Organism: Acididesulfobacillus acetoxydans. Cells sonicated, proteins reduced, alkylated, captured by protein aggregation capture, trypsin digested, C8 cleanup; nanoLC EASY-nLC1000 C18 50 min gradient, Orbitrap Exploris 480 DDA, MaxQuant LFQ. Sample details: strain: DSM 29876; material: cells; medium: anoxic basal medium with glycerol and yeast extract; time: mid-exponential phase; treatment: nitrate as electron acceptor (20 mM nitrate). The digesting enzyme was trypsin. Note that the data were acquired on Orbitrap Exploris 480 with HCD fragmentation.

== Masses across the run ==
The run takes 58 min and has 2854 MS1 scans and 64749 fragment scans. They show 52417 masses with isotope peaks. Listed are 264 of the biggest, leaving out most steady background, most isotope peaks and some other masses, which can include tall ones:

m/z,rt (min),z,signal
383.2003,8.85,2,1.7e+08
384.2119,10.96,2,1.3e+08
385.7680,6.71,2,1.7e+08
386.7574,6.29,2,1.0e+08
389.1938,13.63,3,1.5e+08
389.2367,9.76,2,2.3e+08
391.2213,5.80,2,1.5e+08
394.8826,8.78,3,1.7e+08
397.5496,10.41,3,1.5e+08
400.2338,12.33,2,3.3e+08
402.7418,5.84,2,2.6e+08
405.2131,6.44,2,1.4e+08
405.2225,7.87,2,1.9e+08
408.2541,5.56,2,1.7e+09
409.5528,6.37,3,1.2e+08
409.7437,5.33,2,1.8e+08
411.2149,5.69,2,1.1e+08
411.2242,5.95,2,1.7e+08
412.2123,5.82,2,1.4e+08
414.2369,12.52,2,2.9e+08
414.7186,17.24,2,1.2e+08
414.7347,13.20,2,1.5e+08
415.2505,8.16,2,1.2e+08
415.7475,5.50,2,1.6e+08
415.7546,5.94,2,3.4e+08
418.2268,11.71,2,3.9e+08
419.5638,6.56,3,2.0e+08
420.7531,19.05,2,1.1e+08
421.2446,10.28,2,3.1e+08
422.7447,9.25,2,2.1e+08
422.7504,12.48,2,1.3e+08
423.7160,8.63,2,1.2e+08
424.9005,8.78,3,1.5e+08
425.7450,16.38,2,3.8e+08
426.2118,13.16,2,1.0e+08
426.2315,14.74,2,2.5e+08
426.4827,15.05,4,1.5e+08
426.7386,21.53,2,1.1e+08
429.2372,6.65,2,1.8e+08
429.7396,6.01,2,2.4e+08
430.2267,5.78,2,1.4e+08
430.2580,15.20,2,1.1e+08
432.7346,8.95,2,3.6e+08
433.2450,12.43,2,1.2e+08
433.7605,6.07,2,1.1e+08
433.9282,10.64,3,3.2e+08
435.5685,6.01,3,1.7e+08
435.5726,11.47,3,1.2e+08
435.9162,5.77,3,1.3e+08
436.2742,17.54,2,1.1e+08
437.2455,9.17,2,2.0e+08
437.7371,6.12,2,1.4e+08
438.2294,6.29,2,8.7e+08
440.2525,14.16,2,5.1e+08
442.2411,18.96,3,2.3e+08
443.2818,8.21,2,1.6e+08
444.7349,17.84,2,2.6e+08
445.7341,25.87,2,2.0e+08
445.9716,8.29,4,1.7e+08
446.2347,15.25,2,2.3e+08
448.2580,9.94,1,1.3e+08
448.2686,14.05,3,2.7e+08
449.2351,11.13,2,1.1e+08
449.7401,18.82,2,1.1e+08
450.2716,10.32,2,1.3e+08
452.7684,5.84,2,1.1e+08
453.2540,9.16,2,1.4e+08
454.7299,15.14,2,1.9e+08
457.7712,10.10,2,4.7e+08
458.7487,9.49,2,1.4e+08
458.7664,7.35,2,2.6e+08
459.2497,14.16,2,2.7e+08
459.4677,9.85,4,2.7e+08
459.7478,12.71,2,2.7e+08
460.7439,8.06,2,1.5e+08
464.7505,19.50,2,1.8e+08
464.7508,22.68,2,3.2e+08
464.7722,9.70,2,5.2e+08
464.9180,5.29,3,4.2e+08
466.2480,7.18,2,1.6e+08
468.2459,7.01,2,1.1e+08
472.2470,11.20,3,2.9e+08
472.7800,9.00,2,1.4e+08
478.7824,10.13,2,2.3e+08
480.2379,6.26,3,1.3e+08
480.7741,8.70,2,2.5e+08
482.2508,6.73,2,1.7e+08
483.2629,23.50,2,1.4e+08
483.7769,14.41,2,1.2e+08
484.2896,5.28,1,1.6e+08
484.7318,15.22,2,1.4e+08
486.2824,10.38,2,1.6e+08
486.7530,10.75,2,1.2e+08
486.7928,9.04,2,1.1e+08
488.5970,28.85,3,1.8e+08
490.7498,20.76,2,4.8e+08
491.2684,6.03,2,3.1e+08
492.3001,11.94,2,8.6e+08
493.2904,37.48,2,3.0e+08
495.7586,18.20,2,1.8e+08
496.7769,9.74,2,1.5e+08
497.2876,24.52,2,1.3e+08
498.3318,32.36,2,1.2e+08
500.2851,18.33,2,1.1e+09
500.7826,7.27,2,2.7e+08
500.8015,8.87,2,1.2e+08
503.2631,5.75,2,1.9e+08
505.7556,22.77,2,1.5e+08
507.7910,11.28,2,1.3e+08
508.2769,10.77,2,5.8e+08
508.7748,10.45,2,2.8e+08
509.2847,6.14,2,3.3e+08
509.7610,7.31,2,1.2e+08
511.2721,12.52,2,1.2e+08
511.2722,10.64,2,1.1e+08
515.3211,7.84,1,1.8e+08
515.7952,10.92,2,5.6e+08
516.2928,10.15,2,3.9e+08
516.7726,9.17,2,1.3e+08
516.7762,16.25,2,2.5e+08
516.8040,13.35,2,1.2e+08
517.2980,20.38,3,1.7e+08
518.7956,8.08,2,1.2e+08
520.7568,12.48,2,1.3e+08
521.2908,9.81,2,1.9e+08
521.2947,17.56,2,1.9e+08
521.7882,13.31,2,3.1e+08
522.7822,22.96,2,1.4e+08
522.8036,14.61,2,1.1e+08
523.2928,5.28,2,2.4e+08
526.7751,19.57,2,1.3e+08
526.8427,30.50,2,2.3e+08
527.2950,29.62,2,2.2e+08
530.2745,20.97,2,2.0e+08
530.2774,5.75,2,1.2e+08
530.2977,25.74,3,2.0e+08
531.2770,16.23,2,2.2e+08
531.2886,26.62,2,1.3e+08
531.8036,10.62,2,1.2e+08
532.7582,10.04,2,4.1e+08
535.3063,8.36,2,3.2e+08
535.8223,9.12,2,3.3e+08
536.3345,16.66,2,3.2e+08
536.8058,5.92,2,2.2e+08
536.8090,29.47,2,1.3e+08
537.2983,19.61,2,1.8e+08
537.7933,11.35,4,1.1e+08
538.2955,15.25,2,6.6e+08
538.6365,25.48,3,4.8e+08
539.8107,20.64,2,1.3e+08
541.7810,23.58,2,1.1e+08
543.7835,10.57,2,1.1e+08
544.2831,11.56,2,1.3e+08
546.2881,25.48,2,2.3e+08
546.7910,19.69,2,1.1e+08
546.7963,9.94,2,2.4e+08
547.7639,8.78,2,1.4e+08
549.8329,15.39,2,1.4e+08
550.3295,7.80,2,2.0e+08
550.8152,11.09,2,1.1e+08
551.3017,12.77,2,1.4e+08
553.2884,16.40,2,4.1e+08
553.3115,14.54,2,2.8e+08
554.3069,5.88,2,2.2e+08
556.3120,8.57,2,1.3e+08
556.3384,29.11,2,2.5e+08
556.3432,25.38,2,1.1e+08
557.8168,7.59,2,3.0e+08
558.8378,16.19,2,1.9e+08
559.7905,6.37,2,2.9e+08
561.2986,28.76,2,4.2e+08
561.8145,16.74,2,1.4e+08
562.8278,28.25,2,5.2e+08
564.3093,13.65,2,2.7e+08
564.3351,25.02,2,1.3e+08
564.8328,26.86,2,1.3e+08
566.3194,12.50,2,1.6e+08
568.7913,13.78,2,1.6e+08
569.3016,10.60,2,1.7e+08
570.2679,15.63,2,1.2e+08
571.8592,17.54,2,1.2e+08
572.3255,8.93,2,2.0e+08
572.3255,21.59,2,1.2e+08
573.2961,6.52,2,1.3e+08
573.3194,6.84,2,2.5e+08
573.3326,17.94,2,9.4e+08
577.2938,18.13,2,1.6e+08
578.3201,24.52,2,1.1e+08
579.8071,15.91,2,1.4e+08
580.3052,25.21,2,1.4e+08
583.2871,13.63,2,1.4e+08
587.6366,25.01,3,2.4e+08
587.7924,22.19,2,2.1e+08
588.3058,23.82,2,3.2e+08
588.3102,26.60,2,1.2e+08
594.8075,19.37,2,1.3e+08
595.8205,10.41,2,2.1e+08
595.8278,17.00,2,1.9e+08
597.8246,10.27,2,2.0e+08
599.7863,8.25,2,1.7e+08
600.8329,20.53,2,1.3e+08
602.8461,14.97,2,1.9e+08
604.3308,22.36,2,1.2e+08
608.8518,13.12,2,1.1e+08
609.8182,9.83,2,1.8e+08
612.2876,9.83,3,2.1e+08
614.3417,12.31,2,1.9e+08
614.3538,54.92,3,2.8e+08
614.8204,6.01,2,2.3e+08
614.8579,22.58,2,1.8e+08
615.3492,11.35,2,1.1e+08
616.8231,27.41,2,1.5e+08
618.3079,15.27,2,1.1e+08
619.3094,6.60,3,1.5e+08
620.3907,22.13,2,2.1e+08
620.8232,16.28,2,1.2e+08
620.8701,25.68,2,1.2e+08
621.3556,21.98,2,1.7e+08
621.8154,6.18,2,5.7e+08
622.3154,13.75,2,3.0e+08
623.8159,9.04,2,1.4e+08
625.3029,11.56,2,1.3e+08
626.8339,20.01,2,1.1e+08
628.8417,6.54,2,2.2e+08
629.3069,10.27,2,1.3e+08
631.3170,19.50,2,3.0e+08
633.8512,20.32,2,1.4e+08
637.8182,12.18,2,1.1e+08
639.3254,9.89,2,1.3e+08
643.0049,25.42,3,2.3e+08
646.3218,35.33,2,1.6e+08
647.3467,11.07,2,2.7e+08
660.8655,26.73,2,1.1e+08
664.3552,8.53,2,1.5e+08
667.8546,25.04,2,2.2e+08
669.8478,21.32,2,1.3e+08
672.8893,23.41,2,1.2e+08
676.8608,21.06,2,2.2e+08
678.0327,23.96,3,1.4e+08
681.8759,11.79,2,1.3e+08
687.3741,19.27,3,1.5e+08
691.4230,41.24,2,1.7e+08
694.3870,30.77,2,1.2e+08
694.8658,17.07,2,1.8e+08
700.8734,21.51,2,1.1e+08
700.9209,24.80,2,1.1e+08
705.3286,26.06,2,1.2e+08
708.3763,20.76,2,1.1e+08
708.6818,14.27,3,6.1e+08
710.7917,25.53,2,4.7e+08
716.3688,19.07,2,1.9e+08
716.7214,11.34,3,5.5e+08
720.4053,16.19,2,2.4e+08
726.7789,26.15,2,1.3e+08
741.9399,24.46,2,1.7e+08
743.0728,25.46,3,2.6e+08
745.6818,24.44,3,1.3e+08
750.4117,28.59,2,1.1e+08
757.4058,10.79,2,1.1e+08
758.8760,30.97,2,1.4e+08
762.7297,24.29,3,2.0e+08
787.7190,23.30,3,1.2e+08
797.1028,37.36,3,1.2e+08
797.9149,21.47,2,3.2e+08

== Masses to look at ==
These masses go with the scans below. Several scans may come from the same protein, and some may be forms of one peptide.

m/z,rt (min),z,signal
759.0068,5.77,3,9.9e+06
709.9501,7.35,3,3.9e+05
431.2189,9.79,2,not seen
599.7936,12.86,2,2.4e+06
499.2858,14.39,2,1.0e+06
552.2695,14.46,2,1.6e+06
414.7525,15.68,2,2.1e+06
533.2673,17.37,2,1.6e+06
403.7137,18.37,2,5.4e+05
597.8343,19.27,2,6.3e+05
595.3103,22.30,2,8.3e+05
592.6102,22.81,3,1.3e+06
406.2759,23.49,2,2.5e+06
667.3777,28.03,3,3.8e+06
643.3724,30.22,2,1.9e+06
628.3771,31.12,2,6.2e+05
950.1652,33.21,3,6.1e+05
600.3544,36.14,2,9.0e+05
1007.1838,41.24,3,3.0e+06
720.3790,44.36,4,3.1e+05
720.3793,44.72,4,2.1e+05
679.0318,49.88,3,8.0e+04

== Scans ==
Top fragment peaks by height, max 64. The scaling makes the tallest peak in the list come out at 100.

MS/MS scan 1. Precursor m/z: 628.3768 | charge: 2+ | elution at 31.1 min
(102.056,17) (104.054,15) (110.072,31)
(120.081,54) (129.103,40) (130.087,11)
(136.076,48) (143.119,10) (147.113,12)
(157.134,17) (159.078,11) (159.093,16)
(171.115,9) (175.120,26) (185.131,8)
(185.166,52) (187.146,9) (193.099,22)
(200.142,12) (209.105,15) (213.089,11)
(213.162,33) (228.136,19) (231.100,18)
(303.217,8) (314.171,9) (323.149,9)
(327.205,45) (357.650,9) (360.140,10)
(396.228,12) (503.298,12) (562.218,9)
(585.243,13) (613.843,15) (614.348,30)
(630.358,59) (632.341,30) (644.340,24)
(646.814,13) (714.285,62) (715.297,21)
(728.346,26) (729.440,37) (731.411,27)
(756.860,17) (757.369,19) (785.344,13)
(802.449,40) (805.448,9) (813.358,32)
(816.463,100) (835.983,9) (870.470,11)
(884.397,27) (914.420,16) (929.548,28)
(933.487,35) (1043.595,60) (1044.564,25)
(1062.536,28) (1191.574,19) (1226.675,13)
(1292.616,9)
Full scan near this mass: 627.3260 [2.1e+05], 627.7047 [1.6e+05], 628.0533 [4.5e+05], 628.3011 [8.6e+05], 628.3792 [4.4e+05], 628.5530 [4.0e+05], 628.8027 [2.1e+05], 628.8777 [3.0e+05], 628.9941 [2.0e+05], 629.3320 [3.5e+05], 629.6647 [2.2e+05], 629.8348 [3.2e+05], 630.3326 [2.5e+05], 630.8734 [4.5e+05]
Marked peaks:
175.120 y(1)
630.358 y(6)
816.463 y(8)
929.548 y(9)
1043.595 y(10)
213.162 b(2)
327.205 b(3)
185.166 a(2)
102.056 Imm-E
First choice: VLNLSVGEVLGR
Confidence: 99%
From: RNA polymerase sigma factor 54 interaction domain protein (DEACI_1113, A0A8S0X436)
Another precursor seems to contribute: AHNFDEVALGYTEEMAVEEAKR [z=4] - b(2) 209.105, y(2) 303.217, b(3) 323.149, y(4) 503.298, b(5) 585.243, y(5) 632.341, b(6) 714.285, y(6) 731.411, y(7) 802.449, b(7) 813.358, b(8) 884.397, y(8) 933.487, y(9) 1062.536, y(10) 1191.574, y(11) 1292.616

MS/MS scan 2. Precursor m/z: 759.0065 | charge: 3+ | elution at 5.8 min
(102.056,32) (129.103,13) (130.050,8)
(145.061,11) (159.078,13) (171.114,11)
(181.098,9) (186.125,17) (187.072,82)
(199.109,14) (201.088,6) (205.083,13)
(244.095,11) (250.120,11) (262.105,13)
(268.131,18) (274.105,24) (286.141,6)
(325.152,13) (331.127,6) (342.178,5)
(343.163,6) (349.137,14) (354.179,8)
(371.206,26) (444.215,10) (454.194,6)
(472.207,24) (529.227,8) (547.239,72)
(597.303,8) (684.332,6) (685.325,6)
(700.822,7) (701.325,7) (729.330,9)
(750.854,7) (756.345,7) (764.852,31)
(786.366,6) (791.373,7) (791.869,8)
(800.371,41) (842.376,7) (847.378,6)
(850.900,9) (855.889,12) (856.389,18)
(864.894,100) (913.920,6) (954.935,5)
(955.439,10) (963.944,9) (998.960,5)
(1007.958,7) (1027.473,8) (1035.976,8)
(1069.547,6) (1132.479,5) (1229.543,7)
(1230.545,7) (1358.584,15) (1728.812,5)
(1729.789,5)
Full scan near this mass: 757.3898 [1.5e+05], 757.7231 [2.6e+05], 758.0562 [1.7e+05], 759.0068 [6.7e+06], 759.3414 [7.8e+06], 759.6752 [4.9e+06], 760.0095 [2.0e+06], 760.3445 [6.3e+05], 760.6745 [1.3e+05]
Marked peaks:
205.083 y(2)
262.105 y(3)
349.137 y(4)
547.239 y(6)
186.125 b(2)
371.206 b(4)
597.303 b(6)
684.332 b(7)
700.822 b(14) 2+
729.330 b(15) 2+
764.852 b(16) 2+
800.371 b(17) 2+
864.894 b(18) 2+
963.944 b(20) 2+
1035.976 b(22) 2+
187.072 y(2)-H2O
244.095 y(3)-H2O
331.127 y(4)-H2O
529.227 y(6)-H2O
354.179 b(4)-NH3
756.345 b(16)-NH3 2+
791.373 b(17)-H2O 2+
855.889 b(18)-H2O 2+
954.935 b(20)-H2O 2+
145.061 SG internal
171.114 PT-CO internal
181.098 PT-H2O internal
199.109 PT internal
201.088 AE internal
268.131 PTS-H2O internal
274.105 ESG internal
286.141 PTS internal
343.163 PTSG internal
472.207 PTSGE internal
102.056 Imm-E
701.325 b(14) 2+ M+1
791.869 b(17)-H2O 2+ M+1
856.389 b(18)-H2O 2+ M+1
955.439 b(20)-H2O 2+ M+1
First choice: GKNAPESGKAETDDGAAEPTSGEG
Confidence: 99%
From: Preprotein translocase, YajC subunit (DEACI_2351, A0A8S0WP49)

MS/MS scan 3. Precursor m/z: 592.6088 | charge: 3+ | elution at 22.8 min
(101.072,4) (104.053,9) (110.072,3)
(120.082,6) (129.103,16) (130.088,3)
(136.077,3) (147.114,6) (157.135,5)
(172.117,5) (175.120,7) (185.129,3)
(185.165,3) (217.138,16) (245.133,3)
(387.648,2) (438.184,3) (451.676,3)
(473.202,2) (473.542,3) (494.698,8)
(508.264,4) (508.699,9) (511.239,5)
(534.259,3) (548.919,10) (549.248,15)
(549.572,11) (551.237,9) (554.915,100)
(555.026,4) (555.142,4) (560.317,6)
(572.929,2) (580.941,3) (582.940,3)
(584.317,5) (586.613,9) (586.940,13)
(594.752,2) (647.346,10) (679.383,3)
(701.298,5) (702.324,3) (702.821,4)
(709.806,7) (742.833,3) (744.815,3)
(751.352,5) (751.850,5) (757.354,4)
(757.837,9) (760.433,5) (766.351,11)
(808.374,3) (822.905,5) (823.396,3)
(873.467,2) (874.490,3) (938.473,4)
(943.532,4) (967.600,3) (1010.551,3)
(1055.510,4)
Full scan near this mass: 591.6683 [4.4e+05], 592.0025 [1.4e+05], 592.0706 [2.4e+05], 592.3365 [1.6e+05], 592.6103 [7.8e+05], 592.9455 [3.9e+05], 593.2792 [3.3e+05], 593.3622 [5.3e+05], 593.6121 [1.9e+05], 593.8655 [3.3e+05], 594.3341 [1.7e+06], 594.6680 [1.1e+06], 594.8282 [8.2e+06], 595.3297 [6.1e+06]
Marked peaks:
560.317 y(5)
647.346 y(6)
760.433 y(7)
702.324 y(12) 2+
766.351 y(13) 2+
511.239 y(13) 3+
245.133 b(2)
757.354 y(13)-H2O 2+
757.837 y(13)-NH3 2+
217.138 a(2)
586.613 prec-H2O 3+
586.940 prec-NH3 3+
101.072 Imm-Q
104.053 Imm-M
136.077 Imm-Y
702.821 y(12) 2+ M+1
First choice: MIQYAEQNLSSGQRI with a potassium ion in place of a proton (+37.956 Da); the site is not settled
Confidence: 40%
From: Small, acid-soluble spore proteins, alpha/beta type (DEACI_4024, A0A8S0X1K5), if the peptide is right

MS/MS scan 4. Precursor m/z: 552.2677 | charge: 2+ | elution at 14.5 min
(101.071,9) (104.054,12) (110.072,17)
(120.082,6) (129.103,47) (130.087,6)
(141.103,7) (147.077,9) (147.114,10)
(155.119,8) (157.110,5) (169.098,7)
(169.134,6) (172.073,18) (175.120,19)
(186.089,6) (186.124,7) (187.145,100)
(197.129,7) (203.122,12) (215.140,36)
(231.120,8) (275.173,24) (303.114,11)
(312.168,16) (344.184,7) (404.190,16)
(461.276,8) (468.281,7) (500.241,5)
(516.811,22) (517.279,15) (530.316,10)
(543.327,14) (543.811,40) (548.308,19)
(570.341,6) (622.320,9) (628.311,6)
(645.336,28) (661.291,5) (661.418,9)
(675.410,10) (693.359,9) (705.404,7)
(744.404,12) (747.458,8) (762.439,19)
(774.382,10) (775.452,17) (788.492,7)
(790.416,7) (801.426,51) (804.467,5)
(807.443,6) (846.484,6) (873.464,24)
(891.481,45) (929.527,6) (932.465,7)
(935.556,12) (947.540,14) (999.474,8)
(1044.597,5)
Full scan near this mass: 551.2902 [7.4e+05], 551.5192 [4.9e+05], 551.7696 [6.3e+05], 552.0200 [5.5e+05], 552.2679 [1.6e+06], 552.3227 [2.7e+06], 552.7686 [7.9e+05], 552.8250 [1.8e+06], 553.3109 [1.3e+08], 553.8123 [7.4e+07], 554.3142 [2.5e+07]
Marked peaks:
175.120 y(1)
404.190 y(4)
517.279 y(5)
645.336 y(6)
744.404 y(7)
801.426 y(8)
932.465 y(9)
172.073 b(2)
303.114 b(3)
157.110 y(1)-H2O
628.311 y(6)-NH3
101.071 Imm-Q
104.054 Imm-M
First choice: NGMGVQLGGDR
Confidence: 99%
From: Small, acid-soluble spore proteins, alpha/beta type (DEACI_4024, A0A8S0X1K5)

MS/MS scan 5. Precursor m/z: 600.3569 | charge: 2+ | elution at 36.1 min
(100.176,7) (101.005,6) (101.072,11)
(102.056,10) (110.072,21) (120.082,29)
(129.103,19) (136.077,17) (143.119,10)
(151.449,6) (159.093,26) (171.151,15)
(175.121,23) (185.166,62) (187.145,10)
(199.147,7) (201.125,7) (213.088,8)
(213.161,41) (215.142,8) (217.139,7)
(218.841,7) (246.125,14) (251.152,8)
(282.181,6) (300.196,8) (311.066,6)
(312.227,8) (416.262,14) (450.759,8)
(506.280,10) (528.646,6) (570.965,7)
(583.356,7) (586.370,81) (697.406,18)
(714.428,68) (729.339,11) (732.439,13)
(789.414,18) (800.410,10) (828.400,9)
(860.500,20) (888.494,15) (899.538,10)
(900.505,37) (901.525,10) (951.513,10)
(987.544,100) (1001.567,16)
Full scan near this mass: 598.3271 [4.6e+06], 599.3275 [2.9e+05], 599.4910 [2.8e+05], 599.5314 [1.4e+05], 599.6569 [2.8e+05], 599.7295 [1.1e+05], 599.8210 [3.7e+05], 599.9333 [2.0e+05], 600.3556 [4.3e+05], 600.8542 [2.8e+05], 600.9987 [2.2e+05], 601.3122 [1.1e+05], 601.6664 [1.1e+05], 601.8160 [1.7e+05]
Marked peaks:
175.121 y(1)
416.262 y(4)
586.370 y(6)
714.428 y(7)
900.505 y(8)
450.759 y(8) 2+
987.544 y(9)
213.161 b(2)
300.196 b(3)
697.406 y(7)-NH3
282.181 b(3)-H2O
185.166 a(2)
201.125 LS internal
101.072 Imm-Q
159.093 Imm-W
First choice: VLSWQGLLAGR
Confidence: 90%
From: Acyl-CoA N-acyltransferase (DEACI_0218, A0A8S0WDV5)

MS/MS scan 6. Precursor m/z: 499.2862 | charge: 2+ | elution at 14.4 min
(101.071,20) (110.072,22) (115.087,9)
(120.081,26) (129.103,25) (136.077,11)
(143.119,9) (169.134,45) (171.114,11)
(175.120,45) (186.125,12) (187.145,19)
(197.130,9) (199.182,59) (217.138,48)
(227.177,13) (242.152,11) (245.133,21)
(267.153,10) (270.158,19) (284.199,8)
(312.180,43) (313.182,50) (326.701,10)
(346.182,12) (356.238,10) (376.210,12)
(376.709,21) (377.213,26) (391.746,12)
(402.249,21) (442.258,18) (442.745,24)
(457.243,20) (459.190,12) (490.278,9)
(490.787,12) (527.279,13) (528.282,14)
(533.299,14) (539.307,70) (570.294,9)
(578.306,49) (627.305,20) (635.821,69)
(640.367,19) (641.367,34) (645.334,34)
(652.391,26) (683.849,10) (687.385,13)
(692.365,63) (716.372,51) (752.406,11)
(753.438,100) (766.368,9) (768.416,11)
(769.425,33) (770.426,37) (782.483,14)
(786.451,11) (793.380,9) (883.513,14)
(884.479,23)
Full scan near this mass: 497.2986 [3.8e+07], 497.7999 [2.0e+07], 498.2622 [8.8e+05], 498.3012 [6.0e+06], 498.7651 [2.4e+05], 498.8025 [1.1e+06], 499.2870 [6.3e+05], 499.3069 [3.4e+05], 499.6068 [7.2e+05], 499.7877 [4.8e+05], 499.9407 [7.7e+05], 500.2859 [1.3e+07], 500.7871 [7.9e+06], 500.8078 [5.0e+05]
Marked peaks:
175.120 y(1)
402.249 y(3)
539.307 y(4)
270.158 y(4) 2+
652.391 y(5)
326.701 y(5) 2+
753.438 y(6)
884.479 y(7)
442.745 y(7) 2+
245.133 b(2)
346.182 b(3)
692.365 b(6)-H2O
217.138 a(2)
490.278 prec-H2O 2+
110.072 Imm-H
First choice: LMTIHNLR
Confidence: 99%
From: Queuine tRNA-ribosyltransferase (tgt, A0A8S0VX79)

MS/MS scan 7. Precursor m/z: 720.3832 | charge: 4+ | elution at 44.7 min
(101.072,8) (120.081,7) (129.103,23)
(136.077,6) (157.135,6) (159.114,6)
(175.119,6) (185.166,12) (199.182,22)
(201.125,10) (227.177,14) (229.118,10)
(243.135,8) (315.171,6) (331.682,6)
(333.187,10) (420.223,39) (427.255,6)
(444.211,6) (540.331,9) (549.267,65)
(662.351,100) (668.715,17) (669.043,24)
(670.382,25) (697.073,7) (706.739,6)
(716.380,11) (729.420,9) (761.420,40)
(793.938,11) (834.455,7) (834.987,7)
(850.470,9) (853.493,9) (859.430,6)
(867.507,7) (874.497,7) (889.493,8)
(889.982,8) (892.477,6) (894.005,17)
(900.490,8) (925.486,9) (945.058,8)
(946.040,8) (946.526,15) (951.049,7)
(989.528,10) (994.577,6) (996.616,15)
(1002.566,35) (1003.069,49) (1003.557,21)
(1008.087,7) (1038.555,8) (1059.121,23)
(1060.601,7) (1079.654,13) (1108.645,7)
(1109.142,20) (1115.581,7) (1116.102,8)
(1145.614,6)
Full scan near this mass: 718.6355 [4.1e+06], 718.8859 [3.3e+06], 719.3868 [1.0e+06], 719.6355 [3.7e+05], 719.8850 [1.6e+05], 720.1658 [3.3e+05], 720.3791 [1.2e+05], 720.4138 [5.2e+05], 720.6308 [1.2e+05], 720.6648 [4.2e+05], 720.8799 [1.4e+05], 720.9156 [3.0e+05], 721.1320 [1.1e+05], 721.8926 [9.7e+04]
Marked peaks:
175.119 y(1)
874.497 y(7)
729.420 y(13) 2+
793.938 y(14) 2+
850.470 y(15) 2+
894.005 y(16) 2+
1115.581 y(20) 2+
101.072 a(2)
120.081 Imm-F
First choice: GAGQTSFSENLSLEEALKAAEKEILSR
Confidence: 90%
From: RNA polymerase sigma factor 54 interaction domain protein (DEACI_1113, A0A8S0X436)
Another precursor seems to contribute: ILAEKDPAKLPWKELGVDIVIESTGR [z=4] - b(2) 227.177, y(3) 333.187, b(4) 427.255, y(9) 989.528, y(11) 1145.614

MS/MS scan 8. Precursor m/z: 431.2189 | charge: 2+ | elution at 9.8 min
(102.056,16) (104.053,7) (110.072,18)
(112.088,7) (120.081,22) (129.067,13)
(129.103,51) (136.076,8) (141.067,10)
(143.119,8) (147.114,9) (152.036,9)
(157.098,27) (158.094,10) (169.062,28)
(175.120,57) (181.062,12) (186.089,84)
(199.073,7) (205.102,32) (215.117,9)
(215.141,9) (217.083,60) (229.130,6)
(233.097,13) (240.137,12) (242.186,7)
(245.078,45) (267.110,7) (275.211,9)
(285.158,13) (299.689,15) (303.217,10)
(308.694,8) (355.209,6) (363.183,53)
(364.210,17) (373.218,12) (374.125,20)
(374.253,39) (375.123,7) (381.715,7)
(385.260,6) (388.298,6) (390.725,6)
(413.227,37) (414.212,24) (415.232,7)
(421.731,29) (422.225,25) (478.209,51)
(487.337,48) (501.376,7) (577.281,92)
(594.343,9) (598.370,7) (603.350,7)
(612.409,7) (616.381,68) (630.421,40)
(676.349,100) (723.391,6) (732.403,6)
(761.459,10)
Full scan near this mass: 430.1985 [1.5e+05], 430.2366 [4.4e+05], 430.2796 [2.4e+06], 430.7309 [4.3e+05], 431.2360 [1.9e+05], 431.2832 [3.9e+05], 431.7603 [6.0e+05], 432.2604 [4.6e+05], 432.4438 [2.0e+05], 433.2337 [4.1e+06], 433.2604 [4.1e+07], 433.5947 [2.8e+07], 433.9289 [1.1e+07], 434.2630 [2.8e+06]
Marked peaks:
175.120 y(1)
363.183 y(3)
478.209 y(4)
577.281 y(5)
676.349 y(6)
186.089 b(2)
285.158 b(3)
215.117 y(2)-NH3
169.062 b(2)-NH3
158.094 a(2)
104.053 Imm-M
112.088 Imm-R-NH3
First choice: GQVVDMGR
Confidence: 99%
From: Acetolactate synthase small subunit (DEACI_2332, A0A8S0Y360)

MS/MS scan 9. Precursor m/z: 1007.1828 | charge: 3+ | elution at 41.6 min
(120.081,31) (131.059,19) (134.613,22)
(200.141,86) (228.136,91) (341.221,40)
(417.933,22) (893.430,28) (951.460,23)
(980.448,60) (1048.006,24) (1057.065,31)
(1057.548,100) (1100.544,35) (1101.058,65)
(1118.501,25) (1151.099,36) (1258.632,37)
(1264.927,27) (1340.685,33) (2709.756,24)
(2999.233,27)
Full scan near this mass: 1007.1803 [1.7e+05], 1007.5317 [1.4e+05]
Marked peaks:
980.448 y(10)
1057.548 y(21) 2+
1101.058 y(22) 2+
1258.632 y(25) 2+
228.136 b(2)
341.221 b(3)
200.141 a(2)
120.081 Imm-F
First choice: NIIYSEVSPGFLIQ[Deamidated]GLGLHPDGESGYAGK
Confidence: 45%
From: Uncharacterized protein (DEACI_0170, A0A8S0W9T6), if the peptide is right

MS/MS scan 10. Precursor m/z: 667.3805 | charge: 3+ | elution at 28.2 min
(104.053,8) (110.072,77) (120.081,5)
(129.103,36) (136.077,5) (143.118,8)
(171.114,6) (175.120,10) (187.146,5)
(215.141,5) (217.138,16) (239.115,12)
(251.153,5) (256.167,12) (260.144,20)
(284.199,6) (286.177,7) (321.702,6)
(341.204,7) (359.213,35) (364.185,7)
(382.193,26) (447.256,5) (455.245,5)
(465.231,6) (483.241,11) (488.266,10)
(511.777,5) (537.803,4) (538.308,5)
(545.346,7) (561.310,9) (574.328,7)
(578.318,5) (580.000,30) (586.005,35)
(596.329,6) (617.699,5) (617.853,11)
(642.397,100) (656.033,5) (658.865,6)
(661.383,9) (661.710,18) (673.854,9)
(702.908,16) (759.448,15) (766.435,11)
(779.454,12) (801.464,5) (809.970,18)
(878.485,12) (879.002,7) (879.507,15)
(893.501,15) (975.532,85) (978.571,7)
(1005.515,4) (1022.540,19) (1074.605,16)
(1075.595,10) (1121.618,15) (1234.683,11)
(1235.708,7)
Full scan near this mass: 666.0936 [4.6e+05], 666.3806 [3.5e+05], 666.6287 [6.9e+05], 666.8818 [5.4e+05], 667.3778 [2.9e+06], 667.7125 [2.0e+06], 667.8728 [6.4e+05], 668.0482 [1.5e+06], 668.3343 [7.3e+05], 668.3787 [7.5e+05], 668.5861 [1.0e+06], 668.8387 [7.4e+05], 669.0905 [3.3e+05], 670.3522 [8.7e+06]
Marked peaks:
175.120 y(1)
545.346 y(5)
642.397 y(6)
321.702 y(6) 2+
779.454 y(7)
893.501 y(8)
447.256 y(8) 2+
1022.540 y(9)
511.777 y(9) 2+
1121.618 y(10)
561.310 y(10) 2+
1234.683 y(11)
617.853 y(11) 2+
702.908 y(13) 2+
759.448 y(14) 2+
809.970 y(15) 2+
878.485 y(16) 2+
586.005 y(16) 3+
382.193 b(3)
483.241 b(4)
596.329 b(5)
766.435 b(7)
879.507 b(8)
978.571 b(9)
1005.515 y(9)-NH3
658.865 y(12)-NH3 2+
801.464 y(15)-NH3 2+
364.185 b(3)-H2O
465.231 b(4)-H2O
578.318 b(5)-H2O
217.138 a(2)
455.245 a(4)
661.383 prec-H2O 3+
661.710 prec-NH3 3+
143.118 AV-CO internal
171.114 AV internal
187.146 TL-CO internal
215.141 TL internal
239.115 HT internal
251.153 LH internal
284.199 LAV internal
286.177 TLA internal
104.053 Imm-M
110.072 Imm-H
First choice: MLHTLAVLVENHPGVLTR
Confidence: 99%
From: Acetolactate synthase small subunit (DEACI_2332, A0A8S0Y360)

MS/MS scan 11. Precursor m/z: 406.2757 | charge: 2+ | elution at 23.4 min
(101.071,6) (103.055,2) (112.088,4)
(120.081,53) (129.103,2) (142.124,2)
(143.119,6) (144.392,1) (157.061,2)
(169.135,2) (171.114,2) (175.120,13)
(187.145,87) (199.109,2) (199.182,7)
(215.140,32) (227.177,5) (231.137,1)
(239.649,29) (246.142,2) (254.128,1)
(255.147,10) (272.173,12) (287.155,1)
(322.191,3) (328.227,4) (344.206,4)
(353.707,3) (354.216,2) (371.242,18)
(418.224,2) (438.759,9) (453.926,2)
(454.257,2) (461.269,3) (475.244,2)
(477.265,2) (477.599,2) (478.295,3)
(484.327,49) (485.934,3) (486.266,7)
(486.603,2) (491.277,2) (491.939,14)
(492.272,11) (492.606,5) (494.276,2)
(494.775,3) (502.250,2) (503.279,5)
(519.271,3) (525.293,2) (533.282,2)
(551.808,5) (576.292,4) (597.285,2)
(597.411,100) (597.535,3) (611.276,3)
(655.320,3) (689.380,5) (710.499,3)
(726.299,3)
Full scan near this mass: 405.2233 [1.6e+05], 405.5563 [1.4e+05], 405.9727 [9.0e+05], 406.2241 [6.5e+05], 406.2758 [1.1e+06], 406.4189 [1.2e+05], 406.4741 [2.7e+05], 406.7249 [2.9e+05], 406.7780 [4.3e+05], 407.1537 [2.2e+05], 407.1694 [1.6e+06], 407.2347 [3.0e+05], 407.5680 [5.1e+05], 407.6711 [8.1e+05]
Marked peaks:
175.120 y(1)
272.173 y(2)
371.242 y(3)
484.327 y(4)
597.411 y(5)
710.499 y(6)
215.140 b(2)
328.227 b(3)
255.147 y(2)-NH3
354.216 y(3)-NH3
187.145 a(2)
199.182 LL-CO internal
227.177 LL internal
112.088 Imm-R-NH3
First choice: TLLLVPR
Confidence: 99%
From: ABC transporter periplasmic binding domain protein (DEACI_4055, A0A8S0WIB7)

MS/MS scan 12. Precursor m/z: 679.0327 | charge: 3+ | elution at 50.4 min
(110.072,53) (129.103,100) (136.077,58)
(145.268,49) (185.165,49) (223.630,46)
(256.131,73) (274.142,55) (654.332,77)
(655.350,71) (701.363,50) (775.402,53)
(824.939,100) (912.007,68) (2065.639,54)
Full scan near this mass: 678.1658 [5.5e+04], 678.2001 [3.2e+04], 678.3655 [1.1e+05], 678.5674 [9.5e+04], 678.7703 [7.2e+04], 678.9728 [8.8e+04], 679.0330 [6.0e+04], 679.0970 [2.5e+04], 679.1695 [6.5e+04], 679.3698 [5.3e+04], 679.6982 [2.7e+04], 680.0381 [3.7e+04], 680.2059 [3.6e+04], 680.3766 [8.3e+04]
Marked peaks:
654.332 y(12) 2+
775.402 y(14) 2+
824.939 y(15) 2+
274.142 b(3)
256.131 b(3)-H2O
First choice: SSVIVELTGDGEKIDAFVR
Confidence: 60%
From: Acetolactate synthase small subunit (DEACI_2332, A0A8S0Y360), if the peptide is right

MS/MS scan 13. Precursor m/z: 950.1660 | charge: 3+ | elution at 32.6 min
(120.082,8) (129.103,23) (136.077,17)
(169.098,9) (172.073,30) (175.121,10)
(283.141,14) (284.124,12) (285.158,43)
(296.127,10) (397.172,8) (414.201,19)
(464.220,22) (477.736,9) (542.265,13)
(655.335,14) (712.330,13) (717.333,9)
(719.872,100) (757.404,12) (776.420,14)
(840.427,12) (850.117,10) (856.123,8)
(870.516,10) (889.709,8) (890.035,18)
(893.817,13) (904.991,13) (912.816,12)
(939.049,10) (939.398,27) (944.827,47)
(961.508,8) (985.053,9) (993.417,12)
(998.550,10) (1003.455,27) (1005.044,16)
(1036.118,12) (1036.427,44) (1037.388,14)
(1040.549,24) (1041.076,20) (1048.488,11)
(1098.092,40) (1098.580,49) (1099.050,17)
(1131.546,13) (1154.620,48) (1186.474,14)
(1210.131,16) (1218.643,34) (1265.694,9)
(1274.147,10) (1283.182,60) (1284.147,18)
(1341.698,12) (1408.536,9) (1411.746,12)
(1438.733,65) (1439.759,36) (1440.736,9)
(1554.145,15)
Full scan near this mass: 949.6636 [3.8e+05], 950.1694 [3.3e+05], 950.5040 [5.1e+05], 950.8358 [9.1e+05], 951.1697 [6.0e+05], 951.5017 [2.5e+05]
Marked peaks: nothing assigned
First choice: unidentified
Seems to contain ions of: NGLEQLDASLEKLPPLKYQGEYSTR [z=3] - b(2) 172.073, b(3) 285.158, b(4) 414.201, y(6) 712.330, y(8) 1003.455, y(9) 1131.546, b(13) 1411.746, y(12) 1438.733

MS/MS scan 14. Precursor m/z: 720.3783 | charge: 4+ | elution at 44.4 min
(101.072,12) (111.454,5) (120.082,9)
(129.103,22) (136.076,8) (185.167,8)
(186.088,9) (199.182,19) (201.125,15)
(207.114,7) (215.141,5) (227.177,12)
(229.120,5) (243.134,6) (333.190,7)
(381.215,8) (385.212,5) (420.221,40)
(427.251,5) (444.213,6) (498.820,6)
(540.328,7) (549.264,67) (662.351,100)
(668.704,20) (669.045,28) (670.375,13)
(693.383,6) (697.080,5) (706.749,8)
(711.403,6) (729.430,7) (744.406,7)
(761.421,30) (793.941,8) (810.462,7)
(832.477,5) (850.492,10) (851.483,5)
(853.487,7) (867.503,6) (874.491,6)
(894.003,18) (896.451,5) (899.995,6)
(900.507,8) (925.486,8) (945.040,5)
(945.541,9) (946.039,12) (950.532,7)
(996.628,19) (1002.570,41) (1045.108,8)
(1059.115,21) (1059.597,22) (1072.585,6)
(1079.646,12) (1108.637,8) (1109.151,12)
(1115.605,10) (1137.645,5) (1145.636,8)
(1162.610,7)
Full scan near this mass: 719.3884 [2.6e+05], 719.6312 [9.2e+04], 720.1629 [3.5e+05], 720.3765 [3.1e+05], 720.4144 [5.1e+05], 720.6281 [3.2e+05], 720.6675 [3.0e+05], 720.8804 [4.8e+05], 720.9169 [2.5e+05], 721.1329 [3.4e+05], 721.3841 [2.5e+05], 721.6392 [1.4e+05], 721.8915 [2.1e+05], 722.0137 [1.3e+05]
The same precursor as scan 7 and at about the same time. Shared peaks include that scan's y(7), y(13) 2+, y(14) 2+, y(16) 2+ and y(20) 2+.
Marked peaks:
874.491 y(7)
945.541 y(8)
729.430 y(13) 2+
793.941 y(14) 2+
850.492 y(15) 2+
894.003 y(16) 2+
950.532 y(17) 2+
1115.605 y(20) 2+
186.088 b(3)
101.072 a(2)
120.082 Imm-F
First choice: GAGQTSFSENLSLEEALKAAEKEILSR
Confidence: 90%
From: RNA polymerase sigma factor 54 interaction domain protein (DEACI_1113, A0A8S0X436)
Another precursor seems to contribute: ILAEKDPAKLPWKELGVDIVIESTGR [z=4] - b(2) 227.177, y(3) 333.190, y(4) 420.221, y(5) 549.264, y(6) 662.351, b(6) 670.375, y(7) 761.421, b(10) 1079.646

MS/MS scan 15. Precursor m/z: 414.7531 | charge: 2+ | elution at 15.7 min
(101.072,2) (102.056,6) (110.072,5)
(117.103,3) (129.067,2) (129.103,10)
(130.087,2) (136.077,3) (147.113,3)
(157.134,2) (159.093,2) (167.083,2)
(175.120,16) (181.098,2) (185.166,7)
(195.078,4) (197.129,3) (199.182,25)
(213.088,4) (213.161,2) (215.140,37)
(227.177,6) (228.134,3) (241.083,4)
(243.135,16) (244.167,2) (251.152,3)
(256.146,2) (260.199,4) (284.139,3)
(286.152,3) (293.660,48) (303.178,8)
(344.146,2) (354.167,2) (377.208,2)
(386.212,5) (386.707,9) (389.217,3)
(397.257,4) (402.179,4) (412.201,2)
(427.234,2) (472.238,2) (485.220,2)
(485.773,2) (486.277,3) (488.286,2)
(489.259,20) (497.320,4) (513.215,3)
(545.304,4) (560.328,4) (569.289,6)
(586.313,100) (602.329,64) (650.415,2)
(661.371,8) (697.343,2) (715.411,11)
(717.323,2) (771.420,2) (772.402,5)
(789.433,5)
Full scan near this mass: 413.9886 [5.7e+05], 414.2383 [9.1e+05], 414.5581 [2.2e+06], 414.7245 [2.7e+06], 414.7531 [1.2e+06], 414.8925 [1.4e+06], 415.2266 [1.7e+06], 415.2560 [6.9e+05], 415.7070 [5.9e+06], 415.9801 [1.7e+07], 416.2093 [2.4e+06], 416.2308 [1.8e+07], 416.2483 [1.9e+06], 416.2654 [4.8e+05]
Marked peaks:
175.120 y(1)
389.217 y(3)
488.286 y(4)
545.304 y(5)
602.329 y(6)
715.411 y(7)
227.177 b(2)
199.182 a(2)
228.134 LGG internal
First choice: LLGGVVDR
Confidence: 99%
From: Acyl-CoA N-acyltransferase (DEACI_0218, A0A8S0WDV5)

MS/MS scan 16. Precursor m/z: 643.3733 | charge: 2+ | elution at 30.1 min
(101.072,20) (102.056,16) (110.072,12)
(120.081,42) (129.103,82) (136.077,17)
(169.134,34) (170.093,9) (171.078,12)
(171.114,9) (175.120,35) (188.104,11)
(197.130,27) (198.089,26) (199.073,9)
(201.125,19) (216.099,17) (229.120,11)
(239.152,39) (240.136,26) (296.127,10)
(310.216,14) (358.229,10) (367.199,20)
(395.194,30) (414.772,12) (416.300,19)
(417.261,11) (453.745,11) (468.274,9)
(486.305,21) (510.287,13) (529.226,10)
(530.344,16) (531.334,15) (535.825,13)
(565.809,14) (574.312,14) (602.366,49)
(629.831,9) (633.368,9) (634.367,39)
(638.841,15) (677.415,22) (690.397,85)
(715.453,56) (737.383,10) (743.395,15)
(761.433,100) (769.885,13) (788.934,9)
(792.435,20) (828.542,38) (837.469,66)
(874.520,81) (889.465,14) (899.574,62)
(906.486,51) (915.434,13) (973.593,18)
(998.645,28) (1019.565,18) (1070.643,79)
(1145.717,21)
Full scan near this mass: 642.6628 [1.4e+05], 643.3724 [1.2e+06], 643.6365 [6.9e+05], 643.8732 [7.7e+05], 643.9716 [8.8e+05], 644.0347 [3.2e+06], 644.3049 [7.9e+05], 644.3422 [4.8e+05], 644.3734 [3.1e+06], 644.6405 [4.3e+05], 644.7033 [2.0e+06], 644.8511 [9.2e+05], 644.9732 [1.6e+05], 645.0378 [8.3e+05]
Marked peaks:
175.120 y(1)
486.305 y(4)
690.397 y(6)
761.433 y(7)
874.520 y(8)
973.593 y(9)
1070.643 y(10)
535.825 y(10) 2+
216.099 b(2)
198.089 b(2)-H2O
199.073 b(2)-NH3
296.127 b(3)-NH3
395.194 b(4)-NH3
101.072 a(1)
188.104 a(2)
634.367 prec-H2O 2+
310.216 PVL internal
120.081 Imm-F
First choice: QSPVLAGFPTLR
Confidence: 99%
From: ABC transporter periplasmic binding domain protein (DEACI_4055, A0A8S0WIB7)
Another precursor seems to contribute: ENM[Oxidation]DFEQINDFLNKR [z=3] - y(3) 417.261, y(4) 530.344, y(5) 677.415, y(6) 792.435, y(7) 906.486, y(8) 1019.565

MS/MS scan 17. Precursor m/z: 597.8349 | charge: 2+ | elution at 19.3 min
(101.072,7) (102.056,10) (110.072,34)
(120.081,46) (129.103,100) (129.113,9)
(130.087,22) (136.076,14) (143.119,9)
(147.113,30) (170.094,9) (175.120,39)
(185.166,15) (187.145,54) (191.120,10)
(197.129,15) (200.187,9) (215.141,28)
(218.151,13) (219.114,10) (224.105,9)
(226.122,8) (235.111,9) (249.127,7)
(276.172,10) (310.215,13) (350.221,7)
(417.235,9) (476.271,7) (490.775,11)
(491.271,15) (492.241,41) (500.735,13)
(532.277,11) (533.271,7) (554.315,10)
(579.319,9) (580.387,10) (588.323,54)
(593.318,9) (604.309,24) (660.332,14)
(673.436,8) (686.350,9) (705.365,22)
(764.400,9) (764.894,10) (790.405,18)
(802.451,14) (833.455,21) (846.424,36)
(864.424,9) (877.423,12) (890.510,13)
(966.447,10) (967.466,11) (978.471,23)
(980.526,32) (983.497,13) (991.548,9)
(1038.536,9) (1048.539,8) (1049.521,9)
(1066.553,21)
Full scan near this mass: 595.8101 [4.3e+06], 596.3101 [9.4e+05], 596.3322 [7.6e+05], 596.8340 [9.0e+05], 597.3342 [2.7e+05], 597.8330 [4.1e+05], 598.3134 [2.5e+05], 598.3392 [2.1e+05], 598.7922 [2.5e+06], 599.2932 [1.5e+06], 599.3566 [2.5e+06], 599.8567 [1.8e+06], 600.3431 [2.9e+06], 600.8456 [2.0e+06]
Marked peaks:
147.113 y(1)
218.151 y(2)
705.365 y(6)
833.455 y(7)
417.235 y(7) 2+
980.526 y(8)
490.775 y(8) 2+
215.141 b(2)
864.424 b(7)
1048.539 b(9)
129.103 y(1)-H2O
130.087 y(1)-NH3
197.129 b(2)-H2O
846.424 b(7)-H2O
187.145 a(2)
102.056 Imm-E
120.081 Imm-F
First choice: TLFKNMEIAK
Confidence: 99%
From: RNA polymerase sigma factor 54 interaction domain protein (DEACI_1113, A0A8S0X436)
Another precursor seems to contribute: FATSWATQER [z=2] - y(1) 175.120, b(2) 219.114, y(4) 533.271, y(5) 604.309, y(7) 877.423, y(8) 978.471

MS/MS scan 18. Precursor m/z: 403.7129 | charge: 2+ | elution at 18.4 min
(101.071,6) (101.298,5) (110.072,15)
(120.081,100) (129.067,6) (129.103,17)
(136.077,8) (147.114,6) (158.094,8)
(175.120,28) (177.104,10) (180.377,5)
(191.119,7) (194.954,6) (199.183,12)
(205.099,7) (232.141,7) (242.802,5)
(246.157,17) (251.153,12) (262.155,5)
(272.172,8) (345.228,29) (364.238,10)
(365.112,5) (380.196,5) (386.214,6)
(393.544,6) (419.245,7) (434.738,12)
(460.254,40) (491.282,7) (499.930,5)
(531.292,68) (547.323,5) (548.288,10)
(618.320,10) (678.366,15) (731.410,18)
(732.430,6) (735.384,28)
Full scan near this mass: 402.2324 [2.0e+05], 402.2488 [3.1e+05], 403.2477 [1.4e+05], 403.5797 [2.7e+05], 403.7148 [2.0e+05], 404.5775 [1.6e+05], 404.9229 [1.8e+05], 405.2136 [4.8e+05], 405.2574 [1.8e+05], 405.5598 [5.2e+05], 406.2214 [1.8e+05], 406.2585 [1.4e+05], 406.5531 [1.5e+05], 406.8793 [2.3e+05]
Marked peaks:
175.120 y(1)
232.141 y(2)
345.228 y(3)
460.254 y(4)
531.292 y(5)
678.366 y(6)
735.384 y(7)
129.067 b(2)
158.094 y(1)-NH3
101.071 a(2)
177.104 GF-CO internal
205.099 GF internal
120.081 Imm-F
First choice: AGFADLGR
Confidence: 99%
From: Acyl-CoA N-acyltransferase (DEACI_0218, A0A8S0WDV5)

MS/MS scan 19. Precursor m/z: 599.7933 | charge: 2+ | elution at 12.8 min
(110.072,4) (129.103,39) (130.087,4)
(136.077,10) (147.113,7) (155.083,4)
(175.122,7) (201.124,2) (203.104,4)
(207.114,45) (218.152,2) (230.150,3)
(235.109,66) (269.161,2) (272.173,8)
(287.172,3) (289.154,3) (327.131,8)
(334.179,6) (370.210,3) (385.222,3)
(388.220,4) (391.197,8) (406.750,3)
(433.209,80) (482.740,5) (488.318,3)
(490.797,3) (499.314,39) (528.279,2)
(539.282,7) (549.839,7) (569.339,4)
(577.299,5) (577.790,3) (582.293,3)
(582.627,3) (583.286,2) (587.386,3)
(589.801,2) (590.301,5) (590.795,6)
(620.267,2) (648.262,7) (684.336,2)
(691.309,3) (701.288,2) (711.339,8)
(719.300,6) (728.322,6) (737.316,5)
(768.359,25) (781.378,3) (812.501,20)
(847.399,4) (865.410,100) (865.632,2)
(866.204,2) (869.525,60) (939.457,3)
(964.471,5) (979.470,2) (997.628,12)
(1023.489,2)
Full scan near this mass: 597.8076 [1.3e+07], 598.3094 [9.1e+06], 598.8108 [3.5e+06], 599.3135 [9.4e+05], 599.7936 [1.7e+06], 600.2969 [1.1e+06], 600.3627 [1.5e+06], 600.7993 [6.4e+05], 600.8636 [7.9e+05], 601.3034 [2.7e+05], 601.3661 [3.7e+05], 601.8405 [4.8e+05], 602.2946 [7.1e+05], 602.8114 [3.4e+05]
Marked peaks:
147.113 y(1)
218.152 y(2)
539.282 y(5)
711.339 y(7)
768.359 y(8)
865.410 y(9)
433.209 y(9) 2+
964.471 y(10)
482.740 y(10) 2+
235.109 b(2)
334.179 b(3)
129.103 y(1)-H2O
130.087 y(1)-NH3
201.124 y(2)-NH3
847.399 y(9)-H2O
207.114 a(2)
590.795 prec-H2O 2+
155.083 PG internal
327.131 PGGD internal
136.077 Imm-Y
First choice: AYVPGGDSYAAK
Confidence: 99%
From: ABC transporter periplasmic binding domain protein (DEACI_4055, A0A8S0WIB7)
Another precursor seems to contribute: TTKGPQVLLSR [z=2] - b(2) 203.104, b(4) 388.220, y(4) 488.318, y(5) 587.386, y(7) 812.501, y(8) 869.525, y(9) 997.628

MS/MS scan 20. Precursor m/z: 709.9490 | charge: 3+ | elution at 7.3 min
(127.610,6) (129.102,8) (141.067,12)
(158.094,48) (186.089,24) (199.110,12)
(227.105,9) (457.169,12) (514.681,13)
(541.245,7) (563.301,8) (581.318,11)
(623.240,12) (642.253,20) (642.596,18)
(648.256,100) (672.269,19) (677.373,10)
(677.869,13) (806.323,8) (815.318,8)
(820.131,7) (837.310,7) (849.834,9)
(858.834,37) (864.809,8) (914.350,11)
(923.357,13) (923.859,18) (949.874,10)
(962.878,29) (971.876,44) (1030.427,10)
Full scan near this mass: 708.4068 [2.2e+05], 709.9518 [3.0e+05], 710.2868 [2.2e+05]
Marked peaks:
815.318 y(17) 2+
858.834 y(18) 2+
923.357 y(19) 2+
971.876 y(20) 2+
648.256 y(20) 3+
186.089 b(2)
849.834 y(18)-H2O 2+
914.350 y(19)-H2O 2+
962.878 y(20)-H2O 2+
158.094 a(2)
923.859 y(19) 2+ M+1
First choice: NAPESGKAETDDGAAEPTSGEG and a calcium ion in place of two protons (+37.947 Da), position not fixed by the fragments
Confidence: 40%
From: Preprotein translocase, YajC subunit (DEACI_2351, A0A8S0WP49), if the peptide is right

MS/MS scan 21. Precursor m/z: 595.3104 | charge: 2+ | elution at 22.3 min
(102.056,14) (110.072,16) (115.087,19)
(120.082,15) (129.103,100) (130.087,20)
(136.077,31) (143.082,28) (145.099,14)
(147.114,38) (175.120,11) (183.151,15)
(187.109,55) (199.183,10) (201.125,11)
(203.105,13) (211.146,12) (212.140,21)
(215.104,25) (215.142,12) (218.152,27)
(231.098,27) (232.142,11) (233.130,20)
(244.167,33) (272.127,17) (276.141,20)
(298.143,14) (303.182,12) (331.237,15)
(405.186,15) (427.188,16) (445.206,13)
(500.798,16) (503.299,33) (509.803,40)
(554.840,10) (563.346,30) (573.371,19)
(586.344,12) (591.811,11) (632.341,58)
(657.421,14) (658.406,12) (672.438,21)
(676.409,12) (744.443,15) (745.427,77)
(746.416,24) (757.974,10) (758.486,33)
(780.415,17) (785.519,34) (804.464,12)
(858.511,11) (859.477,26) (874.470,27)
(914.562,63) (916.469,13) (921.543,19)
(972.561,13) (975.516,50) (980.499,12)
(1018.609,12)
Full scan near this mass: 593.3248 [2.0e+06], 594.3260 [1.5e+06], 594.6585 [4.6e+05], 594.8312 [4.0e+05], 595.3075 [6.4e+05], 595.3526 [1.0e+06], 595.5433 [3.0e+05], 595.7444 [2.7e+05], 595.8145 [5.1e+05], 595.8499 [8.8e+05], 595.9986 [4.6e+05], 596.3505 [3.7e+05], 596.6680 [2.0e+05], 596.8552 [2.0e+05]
Marked peaks:
175.120 y(1)
232.142 y(2)
303.182 y(3)
503.299 y(5)
632.341 y(6)
745.427 y(7)
874.470 y(8)
975.516 y(9)
215.104 b(2)
298.143 b(3)-H2O
427.188 b(4)-H2O
187.109 a(2)
102.056 Imm-E
First choice: DVTELETVAGR
Confidence: 99%
From: RNA polymerase sigma factor 54 interaction domain protein (DEACI_1113, A0A8S0X436)
Another precursor seems to contribute: M[Oxidation]KELVELLAK [z=2] - y(1) 147.114, y(2) 218.152, b(2) 276.141, y(3) 331.237, b(3) 405.186, y(6) 672.438, y(7) 785.519, y(8) 914.562

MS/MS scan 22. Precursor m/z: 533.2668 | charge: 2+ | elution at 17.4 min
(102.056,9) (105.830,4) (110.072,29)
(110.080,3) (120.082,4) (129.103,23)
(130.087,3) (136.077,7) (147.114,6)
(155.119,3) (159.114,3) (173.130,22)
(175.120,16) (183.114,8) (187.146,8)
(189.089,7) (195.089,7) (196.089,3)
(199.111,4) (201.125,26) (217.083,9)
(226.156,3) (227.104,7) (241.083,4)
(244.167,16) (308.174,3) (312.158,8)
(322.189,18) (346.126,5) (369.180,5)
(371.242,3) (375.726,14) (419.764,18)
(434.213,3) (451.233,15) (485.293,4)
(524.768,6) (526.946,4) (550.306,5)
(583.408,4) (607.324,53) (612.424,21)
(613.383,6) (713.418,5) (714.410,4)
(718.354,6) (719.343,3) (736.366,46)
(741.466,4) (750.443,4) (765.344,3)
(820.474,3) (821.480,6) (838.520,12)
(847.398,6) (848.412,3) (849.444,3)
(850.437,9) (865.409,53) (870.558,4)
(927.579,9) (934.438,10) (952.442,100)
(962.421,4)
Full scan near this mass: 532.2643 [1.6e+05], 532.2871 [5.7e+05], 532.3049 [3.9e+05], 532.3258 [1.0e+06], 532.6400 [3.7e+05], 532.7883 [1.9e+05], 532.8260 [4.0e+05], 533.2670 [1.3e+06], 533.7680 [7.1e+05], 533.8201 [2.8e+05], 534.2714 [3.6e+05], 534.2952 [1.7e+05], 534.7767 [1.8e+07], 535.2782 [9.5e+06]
Marked peaks:
175.120 y(1)
322.189 y(2)
451.233 y(3)
550.306 y(4)
607.324 y(5)
736.366 y(6)
865.409 y(7)
952.442 y(8)
201.125 b(2)
718.354 y(6)-H2O
719.343 y(6)-NH3
847.398 y(7)-H2O
934.438 y(8)-H2O
183.114 b(2)-H2O
312.158 b(3)-H2O
173.130 a(2)
189.089 SE-CO internal
217.083 SE internal
346.126 SEE internal
102.056 Imm-E
120.082 Imm-F
First choice: ISEEGVEFR
Confidence: 99%
From: Queuine tRNA-ribosyltransferase (tgt, A0A8S0VX79)

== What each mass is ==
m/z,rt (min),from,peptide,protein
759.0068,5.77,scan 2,GKNAPESGKAETDDGAAEPTSGEG,"Preprotein translocase, YajC subunit (A0A8S0WP49)"
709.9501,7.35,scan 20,NAPESGKAETDDGAAEPTSGEG with a calcium ion in place of two protons (+37.947 Da); the site is not settled (only a guess),"Preprotein translocase, YajC subunit (A0A8S0WP49), if the peptide is right"
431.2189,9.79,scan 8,GQVVDMGR,Acetolactate synthase small subunit (A0A8S0Y360)
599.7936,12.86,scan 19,AYVPGGDSYAAK,ABC transporter periplasmic binding domain protein (A0A8S0WIB7)
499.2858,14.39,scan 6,LMTIHNLR,tgt
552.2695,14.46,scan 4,NGMGVQLGGDR,"Small, acid-soluble spore proteins, alpha/beta type (A0A8S0X1K5)"
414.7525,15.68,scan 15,LLGGVVDR,Acyl-CoA N-acyltransferase (A0A8S0WDV5)
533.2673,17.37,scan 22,ISEEGVEFR,tgt
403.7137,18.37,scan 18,AGFADLGR,Acyl-CoA N-acyltransferase (A0A8S0WDV5)
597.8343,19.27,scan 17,TLFKNMEIAK,RNA polymerase sigma factor 54 interaction domain protein (A0A8S0X436)
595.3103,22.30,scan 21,DVTELETVAGR,RNA polymerase sigma factor 54 interaction domain protein (A0A8S0X436)
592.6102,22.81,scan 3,MIQYAEQNLSSGQRI + a potassium ion in place of a proton (+37.956 Da) (site open) (only a guess),"Small, acid-soluble spore proteins, alpha/beta type (A0A8S0X1K5), if the peptide is right"
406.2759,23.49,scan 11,TLLLVPR,ABC transporter periplasmic binding domain protein (A0A8S0WIB7)
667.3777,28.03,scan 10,MLHTLAVLVENHPGVLTR,Acetolactate synthase small subunit (A0A8S0Y360)
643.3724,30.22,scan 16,QSPVLAGFPTLR,ABC transporter periplasmic binding domain protein (A0A8S0WIB7)
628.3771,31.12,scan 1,VLNLSVGEVLGR,RNA polymerase sigma factor 54 interaction domain protein (A0A8S0X436)
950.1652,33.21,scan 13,unassigned,-
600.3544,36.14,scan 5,VLSWQGLLAGR,Acyl-CoA N-acyltransferase (A0A8S0WDV5)
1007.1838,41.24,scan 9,NIIYSEVSPGFLIQ[Deamidated]GLGLHPDGESGYAGK (only a guess),"Uncharacterized protein (A0A8S0W9T6), if the peptide is right"
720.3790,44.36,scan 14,GAGQTSFSENLSLEEALKAAEKEILSR,RNA polymerase sigma factor 54 interaction domain protein (A0A8S0X436)
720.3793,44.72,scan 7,GAGQTSFSENLSLEEALKAAEKEILSR,RNA polymerase sigma factor 54 interaction domain protein (A0A8S0X436)
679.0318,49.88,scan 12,SSVIVELTGDGEKIDAFVR (uncertain),"Acetolactate synthase small subunit (A0A8S0Y360), if the peptide is right"

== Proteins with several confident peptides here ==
- Scans 1, 7, 14, 17 and 21: 4 peptides of RNA polymerase sigma factor 54 interaction domain protein (DEACI_1113, A0A8S0X436). These scans cover residues 35-46, 101-111, 216-225 and 516-542 of its 607 residues.
- Scans 5, 15 and 18: 3 peptides of Acyl-CoA N-acyltransferase (DEACI_0218, A0A8S0WDV5). These scans cover residues 134-141, 148-158 and 164-171 of its 429 residues.
- Scans 6 and 22: 2 peptides of Queuine tRNA-ribosyltransferase (tgt, A0A8S0VX79). These scans cover residues 131-139 and 355-362 of its 395 residues.
- Scans 8 and 10: 2 peptides of Acetolactate synthase small subunit (DEACI_2332, A0A8S0Y360). These scans cover residues 1-18 and 110-117 of its 159 residues. Scan 12 may belong here too.
- Scans 11, 16 and 19: 3 peptides of ABC transporter periplasmic binding domain protein (DEACI_4055, A0A8S0WIB7). These scans cover residues 63-69, 250-261 and 317-328 of its 376 residues.